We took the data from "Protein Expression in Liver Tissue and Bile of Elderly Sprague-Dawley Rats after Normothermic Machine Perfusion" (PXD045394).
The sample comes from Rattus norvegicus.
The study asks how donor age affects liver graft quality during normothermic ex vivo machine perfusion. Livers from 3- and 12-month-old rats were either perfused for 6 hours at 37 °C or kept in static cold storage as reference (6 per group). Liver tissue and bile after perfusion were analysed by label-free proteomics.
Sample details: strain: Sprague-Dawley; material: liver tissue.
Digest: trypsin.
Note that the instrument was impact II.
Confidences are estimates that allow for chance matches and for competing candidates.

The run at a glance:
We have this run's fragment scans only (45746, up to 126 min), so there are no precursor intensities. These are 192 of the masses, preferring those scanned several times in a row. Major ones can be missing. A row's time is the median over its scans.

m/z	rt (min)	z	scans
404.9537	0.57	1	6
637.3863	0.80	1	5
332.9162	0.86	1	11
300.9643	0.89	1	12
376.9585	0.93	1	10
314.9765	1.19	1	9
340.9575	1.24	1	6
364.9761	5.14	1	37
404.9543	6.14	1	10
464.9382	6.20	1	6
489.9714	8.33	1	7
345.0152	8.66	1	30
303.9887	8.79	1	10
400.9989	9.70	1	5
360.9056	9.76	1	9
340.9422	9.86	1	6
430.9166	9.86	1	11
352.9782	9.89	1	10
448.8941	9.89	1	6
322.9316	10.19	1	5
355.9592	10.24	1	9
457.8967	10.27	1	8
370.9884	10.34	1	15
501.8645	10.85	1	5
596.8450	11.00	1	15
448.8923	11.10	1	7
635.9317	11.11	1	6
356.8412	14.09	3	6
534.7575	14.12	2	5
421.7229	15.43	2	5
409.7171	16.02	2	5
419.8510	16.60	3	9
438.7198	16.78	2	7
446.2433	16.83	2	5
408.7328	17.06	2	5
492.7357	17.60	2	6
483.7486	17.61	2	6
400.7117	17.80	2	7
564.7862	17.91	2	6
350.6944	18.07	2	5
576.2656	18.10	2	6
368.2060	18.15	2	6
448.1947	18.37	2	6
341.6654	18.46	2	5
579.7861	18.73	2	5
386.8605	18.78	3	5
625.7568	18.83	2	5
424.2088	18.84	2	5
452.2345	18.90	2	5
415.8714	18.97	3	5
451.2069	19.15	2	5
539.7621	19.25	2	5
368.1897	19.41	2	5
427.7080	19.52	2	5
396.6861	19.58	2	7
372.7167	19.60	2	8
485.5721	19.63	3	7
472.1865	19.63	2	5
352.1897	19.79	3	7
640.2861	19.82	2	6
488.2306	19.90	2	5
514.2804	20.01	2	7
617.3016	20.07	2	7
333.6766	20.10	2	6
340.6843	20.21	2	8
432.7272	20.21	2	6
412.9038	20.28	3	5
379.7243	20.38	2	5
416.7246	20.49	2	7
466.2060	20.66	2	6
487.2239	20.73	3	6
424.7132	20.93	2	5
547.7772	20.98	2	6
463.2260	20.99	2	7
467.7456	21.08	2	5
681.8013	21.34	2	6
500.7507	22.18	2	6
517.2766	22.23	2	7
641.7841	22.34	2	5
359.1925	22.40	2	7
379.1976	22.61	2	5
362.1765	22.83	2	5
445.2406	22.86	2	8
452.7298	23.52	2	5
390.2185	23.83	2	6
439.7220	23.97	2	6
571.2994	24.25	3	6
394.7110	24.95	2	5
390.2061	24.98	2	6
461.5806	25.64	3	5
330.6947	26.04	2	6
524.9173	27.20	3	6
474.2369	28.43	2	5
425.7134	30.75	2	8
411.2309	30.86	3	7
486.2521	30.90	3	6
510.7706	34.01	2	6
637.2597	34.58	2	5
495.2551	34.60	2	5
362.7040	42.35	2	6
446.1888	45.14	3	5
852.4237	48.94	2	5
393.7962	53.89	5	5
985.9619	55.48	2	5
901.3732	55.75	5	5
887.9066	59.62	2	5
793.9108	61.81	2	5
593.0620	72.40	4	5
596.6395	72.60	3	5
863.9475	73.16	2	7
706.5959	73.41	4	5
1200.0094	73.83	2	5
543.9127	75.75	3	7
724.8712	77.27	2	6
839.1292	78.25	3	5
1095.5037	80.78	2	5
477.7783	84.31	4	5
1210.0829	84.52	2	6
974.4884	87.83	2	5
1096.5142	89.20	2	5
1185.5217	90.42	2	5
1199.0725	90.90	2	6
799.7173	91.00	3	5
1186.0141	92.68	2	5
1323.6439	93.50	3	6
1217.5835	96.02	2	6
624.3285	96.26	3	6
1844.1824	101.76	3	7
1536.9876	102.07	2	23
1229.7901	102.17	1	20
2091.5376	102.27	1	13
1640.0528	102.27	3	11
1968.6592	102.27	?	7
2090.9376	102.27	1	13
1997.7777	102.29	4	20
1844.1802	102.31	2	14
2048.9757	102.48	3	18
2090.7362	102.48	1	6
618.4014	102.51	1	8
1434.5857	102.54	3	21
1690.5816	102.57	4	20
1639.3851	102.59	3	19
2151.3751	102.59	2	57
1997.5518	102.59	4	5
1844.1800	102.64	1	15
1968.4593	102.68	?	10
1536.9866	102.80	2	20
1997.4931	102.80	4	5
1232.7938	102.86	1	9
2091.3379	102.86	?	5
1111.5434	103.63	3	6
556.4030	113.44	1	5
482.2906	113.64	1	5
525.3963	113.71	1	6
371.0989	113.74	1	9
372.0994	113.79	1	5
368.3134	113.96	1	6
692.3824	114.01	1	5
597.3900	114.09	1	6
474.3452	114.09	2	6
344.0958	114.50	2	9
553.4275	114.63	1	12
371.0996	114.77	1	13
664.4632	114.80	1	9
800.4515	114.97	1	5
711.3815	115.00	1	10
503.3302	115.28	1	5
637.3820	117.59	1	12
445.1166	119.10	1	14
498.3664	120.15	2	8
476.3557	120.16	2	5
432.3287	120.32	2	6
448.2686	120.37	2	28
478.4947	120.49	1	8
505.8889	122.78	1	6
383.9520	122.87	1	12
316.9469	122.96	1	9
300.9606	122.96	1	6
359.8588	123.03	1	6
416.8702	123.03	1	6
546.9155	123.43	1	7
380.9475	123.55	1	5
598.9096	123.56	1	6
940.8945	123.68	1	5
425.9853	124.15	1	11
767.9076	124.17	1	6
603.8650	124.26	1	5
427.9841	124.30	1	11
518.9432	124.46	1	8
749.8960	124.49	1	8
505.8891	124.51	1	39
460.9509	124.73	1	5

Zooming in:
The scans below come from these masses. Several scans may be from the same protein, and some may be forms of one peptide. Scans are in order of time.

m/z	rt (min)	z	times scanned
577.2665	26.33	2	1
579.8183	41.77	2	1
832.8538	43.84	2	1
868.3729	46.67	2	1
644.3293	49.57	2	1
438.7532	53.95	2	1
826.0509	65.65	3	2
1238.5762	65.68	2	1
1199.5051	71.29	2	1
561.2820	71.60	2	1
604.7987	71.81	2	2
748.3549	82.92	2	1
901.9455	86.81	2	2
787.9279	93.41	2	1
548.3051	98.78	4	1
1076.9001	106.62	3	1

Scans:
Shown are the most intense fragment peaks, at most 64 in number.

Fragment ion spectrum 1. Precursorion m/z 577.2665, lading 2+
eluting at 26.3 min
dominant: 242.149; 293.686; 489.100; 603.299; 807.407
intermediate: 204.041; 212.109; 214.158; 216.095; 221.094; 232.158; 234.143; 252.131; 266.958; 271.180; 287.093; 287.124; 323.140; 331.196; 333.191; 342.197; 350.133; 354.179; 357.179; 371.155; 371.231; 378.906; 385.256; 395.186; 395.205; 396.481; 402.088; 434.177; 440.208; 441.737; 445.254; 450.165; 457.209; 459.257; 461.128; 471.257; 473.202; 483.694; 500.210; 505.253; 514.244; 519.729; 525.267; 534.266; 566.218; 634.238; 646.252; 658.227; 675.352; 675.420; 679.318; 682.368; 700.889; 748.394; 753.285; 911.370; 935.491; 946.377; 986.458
Assignment: SQMFGDNVQK
Posterior probability: 0.30
Source protein: Apolipoprotein A-IV (Apoa4, P02651), if the peptide is right
Peak labels: 216.095 is b2 | 395.205 is y7-H2O++ | 471.257 is y4-NH3 | 603.299 is y5 | 807.407 is y7

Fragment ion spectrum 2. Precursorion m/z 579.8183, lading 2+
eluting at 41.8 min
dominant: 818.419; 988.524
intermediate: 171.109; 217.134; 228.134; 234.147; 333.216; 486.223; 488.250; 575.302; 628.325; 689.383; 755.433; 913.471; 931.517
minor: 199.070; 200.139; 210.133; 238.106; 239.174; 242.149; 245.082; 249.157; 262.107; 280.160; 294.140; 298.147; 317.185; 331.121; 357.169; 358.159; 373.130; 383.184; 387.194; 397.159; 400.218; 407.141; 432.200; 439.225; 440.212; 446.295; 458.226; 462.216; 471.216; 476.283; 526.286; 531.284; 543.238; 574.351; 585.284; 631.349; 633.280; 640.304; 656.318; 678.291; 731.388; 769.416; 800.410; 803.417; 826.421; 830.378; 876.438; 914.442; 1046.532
Assignment: AVGLEDQIVSK
Posterior probability: 0.99
Source protein: Kynurenine 3-monooxygenase (Kmo, O88867)
Peak labels: 200.139 is a3 | 228.134 is b3 | 234.147 is y2 | 242.149 is QI internal | 333.216 is y3 | 358.159 is LED internal | 446.295 is y4 | 574.351 is y5 | 585.284 is b6 | 689.383 is y6 | 800.410 is y7-H2O | 818.419 is y7 | 826.421 is b8 | 931.517 is y8 | 988.524 is y9

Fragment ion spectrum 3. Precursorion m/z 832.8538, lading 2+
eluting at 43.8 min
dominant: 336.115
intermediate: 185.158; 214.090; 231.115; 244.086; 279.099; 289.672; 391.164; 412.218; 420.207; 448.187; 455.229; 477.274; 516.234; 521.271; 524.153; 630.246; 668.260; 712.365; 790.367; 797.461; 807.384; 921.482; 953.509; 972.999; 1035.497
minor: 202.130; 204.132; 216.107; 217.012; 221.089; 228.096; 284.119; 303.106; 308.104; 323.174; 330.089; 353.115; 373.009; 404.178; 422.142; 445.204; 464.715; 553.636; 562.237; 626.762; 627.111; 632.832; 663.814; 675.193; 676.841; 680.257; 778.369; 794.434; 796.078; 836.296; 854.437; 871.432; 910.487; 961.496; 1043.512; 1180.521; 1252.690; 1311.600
Assignment: YGDMYDLSTNTQEK
Posterior probability: 0.50
Source protein: Regulator of microtubule dynamics protein 2 (Rmdn2, Q498D5), if the peptide is right
Peak labels: 221.089 is b2 | 336.115 is b3 | 790.367 is y7-NH3 | 807.384 is y7 | 1035.497 is y9 | 1311.600 is y11-H2O

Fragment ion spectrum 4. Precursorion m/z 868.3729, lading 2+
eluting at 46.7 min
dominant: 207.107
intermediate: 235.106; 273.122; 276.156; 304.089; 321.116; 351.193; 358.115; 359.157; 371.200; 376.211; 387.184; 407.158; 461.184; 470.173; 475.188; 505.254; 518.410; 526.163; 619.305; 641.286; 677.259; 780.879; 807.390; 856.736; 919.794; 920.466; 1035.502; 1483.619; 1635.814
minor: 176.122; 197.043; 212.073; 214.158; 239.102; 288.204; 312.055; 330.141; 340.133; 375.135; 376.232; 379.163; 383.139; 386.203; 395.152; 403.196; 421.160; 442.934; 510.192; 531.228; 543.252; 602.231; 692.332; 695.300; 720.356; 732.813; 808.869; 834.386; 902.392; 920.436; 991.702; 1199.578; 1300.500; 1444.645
Assignment: AYGDMYDLSTNTQEK
Posterior probability: 0.99
Source protein: Regulator of microtubule dynamics protein 2 (Rmdn2, Q498D5)
Peak labels: 235.106 is b2 | 276.156 is y2 | 359.157 is TQE internal | 379.163 is a4 | 386.203 is y3-H2O | 387.184 is y3-NH3 | 407.158 is b4 | 505.254 is y4 | 619.305 is y5 | 720.356 is y6 | 807.390 is y7 | 920.466 is y8 | 1035.502 is y9 | 1444.645 is y12 | 1483.619 is y13-H2O

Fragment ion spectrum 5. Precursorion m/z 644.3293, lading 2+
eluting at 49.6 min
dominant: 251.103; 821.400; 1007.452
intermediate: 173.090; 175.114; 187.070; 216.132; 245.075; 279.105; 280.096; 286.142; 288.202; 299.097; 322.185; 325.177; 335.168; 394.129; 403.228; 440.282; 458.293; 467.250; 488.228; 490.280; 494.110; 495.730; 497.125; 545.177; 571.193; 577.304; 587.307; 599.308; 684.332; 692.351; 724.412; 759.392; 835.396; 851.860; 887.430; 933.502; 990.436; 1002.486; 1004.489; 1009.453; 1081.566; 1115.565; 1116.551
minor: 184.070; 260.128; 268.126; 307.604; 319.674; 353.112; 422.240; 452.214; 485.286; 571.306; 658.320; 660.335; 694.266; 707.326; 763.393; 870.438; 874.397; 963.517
Assignment: ATIDQNLEDLR
Posterior probability: 0.90
Source protein: Apolipoprotein A-IV (Apoa4, P02651)
Peak labels: 173.090 is b2 | 288.202 is y2 | 403.228 is y3 | 759.392 is y6 | 870.438 is y7-NH3 | 1002.486 is y8 | 1115.565 is y9

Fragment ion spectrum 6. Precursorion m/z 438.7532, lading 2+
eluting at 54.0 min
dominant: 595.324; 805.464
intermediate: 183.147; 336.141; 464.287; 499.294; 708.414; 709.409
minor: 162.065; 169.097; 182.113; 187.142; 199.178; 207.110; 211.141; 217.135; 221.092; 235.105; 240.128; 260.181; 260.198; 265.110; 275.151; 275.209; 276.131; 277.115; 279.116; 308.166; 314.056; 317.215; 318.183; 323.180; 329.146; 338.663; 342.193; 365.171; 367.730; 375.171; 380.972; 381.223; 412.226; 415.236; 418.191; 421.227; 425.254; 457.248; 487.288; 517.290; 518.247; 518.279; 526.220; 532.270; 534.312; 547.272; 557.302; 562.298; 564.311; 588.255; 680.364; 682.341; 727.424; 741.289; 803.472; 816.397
Assignment: APIMFGIK
Posterior probability: 0.99
Source protein: Bifunctional UDP-N-acetylglucosamine 2-epimerase/N-acetylmannosamine kinase (Gne, O35826)
Peak labels: 169.097 is b2 | 260.198 is y2 | 279.116 is MF internal | 317.215 is y3 | 318.183 is FGI internal | 464.287 is y4 | 595.324 is y5 | 708.414 is y6 | 805.464 is y7

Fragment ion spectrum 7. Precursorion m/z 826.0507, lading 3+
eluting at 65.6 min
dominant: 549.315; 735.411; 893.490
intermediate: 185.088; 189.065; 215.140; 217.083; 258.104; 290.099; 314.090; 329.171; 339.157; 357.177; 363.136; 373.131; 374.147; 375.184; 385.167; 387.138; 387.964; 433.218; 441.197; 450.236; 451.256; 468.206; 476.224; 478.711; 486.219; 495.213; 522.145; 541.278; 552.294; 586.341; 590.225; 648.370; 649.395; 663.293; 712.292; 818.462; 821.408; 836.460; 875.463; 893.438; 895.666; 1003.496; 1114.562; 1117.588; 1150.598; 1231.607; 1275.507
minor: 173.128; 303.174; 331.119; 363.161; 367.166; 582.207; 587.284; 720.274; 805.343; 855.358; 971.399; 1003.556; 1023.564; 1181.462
Assignment: SDSLTLQDESYSEQGTSVVFQR
Posterior probability: 0.90
Source protein: Regulator of microtubule dynamics protein 2 (Rmdn2, Q498D5)
Peak labels: 290.099 is b3 | 303.174 is y2 | 357.177 is LQD internal | 385.167 is b4-H2O | 433.218 is y3-NH3 | 486.219 is b5-H2O | 549.315 is y4 | 648.370 is y5 | 735.411 is y6 | 818.462 is y7-H2O | 836.460 is y7 | 875.463 is y8-H2O | 893.490 is y8 | 1150.598 is y10

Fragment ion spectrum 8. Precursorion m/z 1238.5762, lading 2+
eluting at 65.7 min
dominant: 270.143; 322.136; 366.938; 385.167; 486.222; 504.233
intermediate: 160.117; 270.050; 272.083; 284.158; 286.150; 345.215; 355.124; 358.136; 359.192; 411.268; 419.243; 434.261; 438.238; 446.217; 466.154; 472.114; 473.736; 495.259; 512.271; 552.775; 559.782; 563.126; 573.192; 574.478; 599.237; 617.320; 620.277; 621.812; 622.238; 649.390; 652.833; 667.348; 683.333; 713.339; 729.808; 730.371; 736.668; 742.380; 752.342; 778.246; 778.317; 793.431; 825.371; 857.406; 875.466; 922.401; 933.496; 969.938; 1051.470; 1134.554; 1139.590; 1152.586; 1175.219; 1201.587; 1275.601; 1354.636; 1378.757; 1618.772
Assignment: SDSLTLQDESYSEQGTSVVFQR
Posterior probability: 0.60
Source protein: Regulator of microtubule dynamics protein 2 (Rmdn2, Q498D5), if the peptide is right
Peak labels: 272.083 is b3-H2O | 286.150 is y2-NH3 | 385.167 is b4-H2O | 486.222 is b5-H2O | 504.233 is b5 | 617.320 is b6 | 857.406 is y15-H2O++ | 875.466 is y8-H2O

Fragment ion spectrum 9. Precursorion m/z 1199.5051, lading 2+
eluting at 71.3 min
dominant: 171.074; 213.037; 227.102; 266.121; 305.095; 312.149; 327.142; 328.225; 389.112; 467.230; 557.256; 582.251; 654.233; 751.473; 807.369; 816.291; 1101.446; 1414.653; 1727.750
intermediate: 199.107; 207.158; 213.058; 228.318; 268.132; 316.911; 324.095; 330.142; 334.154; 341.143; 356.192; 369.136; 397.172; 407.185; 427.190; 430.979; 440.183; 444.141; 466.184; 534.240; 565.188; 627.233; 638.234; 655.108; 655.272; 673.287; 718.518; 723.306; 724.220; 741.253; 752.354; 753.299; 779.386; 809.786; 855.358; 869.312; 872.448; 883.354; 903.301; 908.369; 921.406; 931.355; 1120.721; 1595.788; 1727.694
Assignment: DTPENNPDTPFDFTPENYER
Posterior probability: 0.90
Source protein: NADH dehydrogenase [ubiquinone] flavoprotein 2, mitochondrial (Ndufv2, P19234)
Peak labels: 467.230 is y3 | 654.233 is b6-NH3 | 807.369 is y6 | 855.358 is a8 | 883.354 is b8 | 921.406 is y15++ | 1414.653 is y11 | 1727.750 is y14

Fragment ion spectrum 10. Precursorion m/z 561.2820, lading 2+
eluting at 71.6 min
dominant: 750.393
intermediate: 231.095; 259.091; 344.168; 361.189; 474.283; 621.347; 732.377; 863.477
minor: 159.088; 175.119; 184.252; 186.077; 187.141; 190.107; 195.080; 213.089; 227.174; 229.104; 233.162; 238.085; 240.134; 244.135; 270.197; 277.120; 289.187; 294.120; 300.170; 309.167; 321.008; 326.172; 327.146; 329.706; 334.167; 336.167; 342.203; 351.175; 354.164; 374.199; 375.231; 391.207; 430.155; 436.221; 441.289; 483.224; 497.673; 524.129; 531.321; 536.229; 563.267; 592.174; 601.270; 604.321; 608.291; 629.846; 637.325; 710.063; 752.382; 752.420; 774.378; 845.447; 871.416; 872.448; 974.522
Assignment: EEIEFLWR
Posterior probability: 0.99
Source protein: Regulator of microtubule dynamics protein 2 (Rmdn2, Q498D5)
Peak labels: 175.119 is y1 | 231.095 is a2 | 259.091 is b2 | 277.120 is EF internal | 300.170 is LW internal | 344.168 is y2-NH3 | 354.164 is b3-H2O | 474.283 is y3 | 604.321 is y4-NH3 | 621.347 is y4 | 732.377 is y5-H2O | 750.393 is y5 | 863.477 is y6 | 974.522 is y7-H2O

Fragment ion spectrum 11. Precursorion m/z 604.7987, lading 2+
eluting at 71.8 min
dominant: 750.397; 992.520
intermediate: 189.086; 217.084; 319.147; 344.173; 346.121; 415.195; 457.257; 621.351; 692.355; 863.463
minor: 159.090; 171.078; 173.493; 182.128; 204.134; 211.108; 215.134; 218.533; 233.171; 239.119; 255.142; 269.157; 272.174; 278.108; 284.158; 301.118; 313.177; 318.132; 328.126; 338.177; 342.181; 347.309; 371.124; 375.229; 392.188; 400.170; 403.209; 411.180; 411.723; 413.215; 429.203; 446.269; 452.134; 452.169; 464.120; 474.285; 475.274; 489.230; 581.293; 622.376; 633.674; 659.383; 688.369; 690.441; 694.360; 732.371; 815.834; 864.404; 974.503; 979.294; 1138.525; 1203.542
Compared with scan 10, this peptide measures about 87.03 Da heavier. Recurring here: scan 10's y3, y4, y5 and y6. Shifted by that mass: scan 10's b2 to 346.121 (b3 here).
Assignment: SEEIEFLWR
Posterior probability: 0.99
Source protein: Regulator of microtubule dynamics protein 2 (Rmdn2, Q498D5)
Peak labels: 159.090 is immonium W | 189.086 is a2 | 217.084 is b2 | 318.132 is a3 | 344.173 is y2-NH3 | 346.121 is b3 | 457.257 is y3-NH3 | 474.285 is y3 | 621.351 is y4 | 732.371 is y5-H2O | 750.397 is y5 | 863.463 is y6 | 974.503 is y7-H2O | 992.520 is y7

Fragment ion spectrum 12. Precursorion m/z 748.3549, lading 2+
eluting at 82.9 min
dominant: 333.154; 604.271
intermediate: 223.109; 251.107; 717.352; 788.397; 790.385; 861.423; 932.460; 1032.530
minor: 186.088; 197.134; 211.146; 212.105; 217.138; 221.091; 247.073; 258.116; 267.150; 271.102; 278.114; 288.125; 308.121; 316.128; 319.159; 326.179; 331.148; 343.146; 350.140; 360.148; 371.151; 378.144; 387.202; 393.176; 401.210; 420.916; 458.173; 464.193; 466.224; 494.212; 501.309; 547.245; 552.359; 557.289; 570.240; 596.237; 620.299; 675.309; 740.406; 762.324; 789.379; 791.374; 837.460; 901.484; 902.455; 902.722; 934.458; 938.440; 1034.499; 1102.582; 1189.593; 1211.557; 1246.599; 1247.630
Assignment: NAFMMIALPNMDK
Posterior probability: 0.99
Source protein: Kynurenine 3-monooxygenase (Kmo, O88867)
Peak labels: 186.088 is b2 | 247.073 is MD internal | 316.128 is b3-NH3 | 333.154 is b3 | 393.176 is y3 | 464.193 is b4 | 604.271 is y5 | 717.352 is y6 | 762.324 is b7-NH3 | 788.397 is y7 | 901.484 is y8 | 1032.530 is y9

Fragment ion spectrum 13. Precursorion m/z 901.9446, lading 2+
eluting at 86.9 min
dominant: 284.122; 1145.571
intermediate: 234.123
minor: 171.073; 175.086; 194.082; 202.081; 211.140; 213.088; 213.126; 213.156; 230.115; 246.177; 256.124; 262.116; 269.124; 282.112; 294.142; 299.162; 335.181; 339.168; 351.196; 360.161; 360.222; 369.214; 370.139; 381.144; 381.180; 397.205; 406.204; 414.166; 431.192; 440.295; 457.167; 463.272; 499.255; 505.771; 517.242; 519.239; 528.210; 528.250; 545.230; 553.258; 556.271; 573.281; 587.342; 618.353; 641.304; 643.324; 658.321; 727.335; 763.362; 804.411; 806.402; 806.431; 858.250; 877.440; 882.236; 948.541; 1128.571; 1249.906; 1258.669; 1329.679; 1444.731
Assignment: NFPDAIPLMGEQALMR
Posterior probability: 0.90
Source protein: Kynurenine 3-monooxygenase (Kmo, O88867)
Peak labels: 234.123 is a2 | 262.116 is b2 | 284.122 is PDA internal | 397.205 is PDAI internal | 431.192 is FPDA internal | 457.167 is b4-NH3 | 517.242 is a5 | 528.210 is b5-NH3 | 528.250 is PLMGE internal | 545.230 is b5 | 641.304 is b6-NH3 | 658.321 is b6 | 804.411 is y7 | 1128.571 is y10-NH3 | 1145.571 is y10 | 1258.669 is y11 | 1329.679 is y12 | 1444.731 is y13

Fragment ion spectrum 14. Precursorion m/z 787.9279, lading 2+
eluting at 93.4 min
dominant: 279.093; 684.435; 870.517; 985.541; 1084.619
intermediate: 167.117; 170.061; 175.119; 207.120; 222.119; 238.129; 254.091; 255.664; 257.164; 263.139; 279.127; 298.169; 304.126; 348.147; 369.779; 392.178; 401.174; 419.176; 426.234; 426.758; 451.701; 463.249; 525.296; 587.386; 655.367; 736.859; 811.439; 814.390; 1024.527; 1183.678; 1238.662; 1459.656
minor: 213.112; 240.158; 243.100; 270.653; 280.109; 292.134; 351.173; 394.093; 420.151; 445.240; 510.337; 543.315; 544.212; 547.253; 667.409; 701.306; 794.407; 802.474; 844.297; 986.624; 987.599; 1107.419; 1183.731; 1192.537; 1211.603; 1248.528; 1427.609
Assignment: YDLVVDWPVTLVR
Posterior probability: 0.99
Source protein: NADH dehydrogenase [ubiquinone] 1 beta subcomplex subunit 10 (Ndufb10, A6HCX0)
Peak labels: 175.119 is y1 | 257.164 is y2-NH3 | 279.093 is b2 | 392.178 is b3 | 426.758 is y7-H2O++ | 587.386 is y5 | 667.409 is y6-NH3 | 684.435 is y6 | 870.517 is y7 | 985.541 is y8 | 1084.619 is y9 | 1183.678 is y10

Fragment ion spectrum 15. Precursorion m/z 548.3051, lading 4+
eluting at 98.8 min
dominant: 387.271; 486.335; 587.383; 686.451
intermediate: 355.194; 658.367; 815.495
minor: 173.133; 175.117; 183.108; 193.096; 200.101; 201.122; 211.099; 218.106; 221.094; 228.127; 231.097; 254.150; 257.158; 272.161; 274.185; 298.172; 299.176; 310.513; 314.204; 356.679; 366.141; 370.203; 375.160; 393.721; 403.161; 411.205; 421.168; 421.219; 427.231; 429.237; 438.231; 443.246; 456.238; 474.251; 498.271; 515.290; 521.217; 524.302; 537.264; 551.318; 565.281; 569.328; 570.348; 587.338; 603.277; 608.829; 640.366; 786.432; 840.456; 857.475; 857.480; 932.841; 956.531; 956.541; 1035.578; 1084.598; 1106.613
Assignment: TGLTTLAQAVQAGYEVTVLVR
Posterior probability: 0.99
Source protein: Flavin reductase (NADPH) (Blvrb, A0A8I5ZUN1)
Peak labels: 175.117 is y1 | 200.101 is AQ internal | 201.122 is VT internal | 254.150 is b3-H2O | 257.158 is y2-NH3 | 272.161 is b3 | 274.185 is y2 | 314.204 is TVL internal | 355.194 is b4-H2O | 387.271 is y3 | 421.168 is AGYE internal | 427.231 is QAVQ internal | 456.238 is b5-H2O | 474.251 is b5 | 486.335 is y4 | 569.328 is b6-H2O | 570.348 is y5-NH3 | 587.338 is b6 | 587.383 is y5 | 608.829 is y11-H2O++ | 640.366 is b7-H2O | 658.367 is b7 | 686.451 is y6 | 786.432 is b8 | 815.495 is y7 | 840.456 is b9-NH3 | 857.475 is b9 | 956.541 is b10 | 1035.578 is y9 | 1084.598 is b11 | 1106.613 is y10

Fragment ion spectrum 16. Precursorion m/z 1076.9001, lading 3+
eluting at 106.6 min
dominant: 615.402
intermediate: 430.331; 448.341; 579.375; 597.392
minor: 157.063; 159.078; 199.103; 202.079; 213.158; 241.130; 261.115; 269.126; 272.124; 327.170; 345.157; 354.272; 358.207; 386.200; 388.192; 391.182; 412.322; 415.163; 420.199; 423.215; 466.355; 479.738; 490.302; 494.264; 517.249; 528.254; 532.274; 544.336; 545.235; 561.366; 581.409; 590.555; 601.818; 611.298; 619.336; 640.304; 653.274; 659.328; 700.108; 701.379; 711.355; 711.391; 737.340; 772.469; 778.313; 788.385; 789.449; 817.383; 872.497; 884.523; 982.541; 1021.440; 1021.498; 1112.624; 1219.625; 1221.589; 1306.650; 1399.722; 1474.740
Assignment: GSGIAMSGGVSLFGLSALLLPGNFESYLMLVK
Posterior probability: 0.60
Source protein: Succinate dehydrogenase cytochrome b560 subunit, mitochondrial (Sdhc, F7FI92), if the peptide is right
Peak labels: 202.079 is b3 | 358.207 is a5 | 386.200 is b5 | 490.302 is y4 | 517.249 is b6 | 817.383 is b10 | 982.541 is y8 | 1221.589 is b14 | 1474.740 is b17-H2O

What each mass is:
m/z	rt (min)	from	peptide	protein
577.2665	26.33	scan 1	SQMFGDNVQK (only a guess)	Apoa4, if the peptide is right
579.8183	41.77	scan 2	AVGLEDQIVSK	Kmo
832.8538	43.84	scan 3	YGDMYDLSTNTQEK (only a guess)	Rmdn2, if the peptide is right
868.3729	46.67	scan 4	AYGDMYDLSTNTQEK	Rmdn2
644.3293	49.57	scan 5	ATIDQNLEDLR	Apoa4
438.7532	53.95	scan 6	APIMFGIK	Gne
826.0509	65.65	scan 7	SDSLTLQDESYSEQGTSVVFQR	Rmdn2
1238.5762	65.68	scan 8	SDSLTLQDESYSEQGTSVVFQR (uncertain)	Rmdn2, if the peptide is right
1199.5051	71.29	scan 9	DTPENNPDTPFDFTPENYER	Ndufv2
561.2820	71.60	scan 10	EEIEFLWR	Rmdn2
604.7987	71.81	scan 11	SEEIEFLWR	Rmdn2
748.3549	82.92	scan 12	NAFMMIALPNMDK	Kmo
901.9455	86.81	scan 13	NFPDAIPLMGEQALMR	Kmo
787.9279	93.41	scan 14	YDLVVDWPVTLVR	Ndufb10
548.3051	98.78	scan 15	TGLTTLAQAVQAGYEVTVLVR	Blvrb
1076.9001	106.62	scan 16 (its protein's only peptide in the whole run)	GSGIAMSGGVSLFGLSALLLPGNFESYLMLVK (uncertain)	Sdhc, if the peptide is right (rests on one peptide)

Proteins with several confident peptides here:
- Scans 2, 12 and 13: 3 peptides of Kynurenine 3-monooxygenase (Kmo, O88867). These scans cover residues 68-78, 219-231 and 260-275 of its 478 residues.
- Scans 4, 7, 10 and 11: 4 peptides of Regulator of microtubule dynamics protein 2 (Rmdn2, Q498D5). These scans cover residues 49-70, 213-221 and 225-239 of its 412 residues. Scans 3 and 8 may belong here too.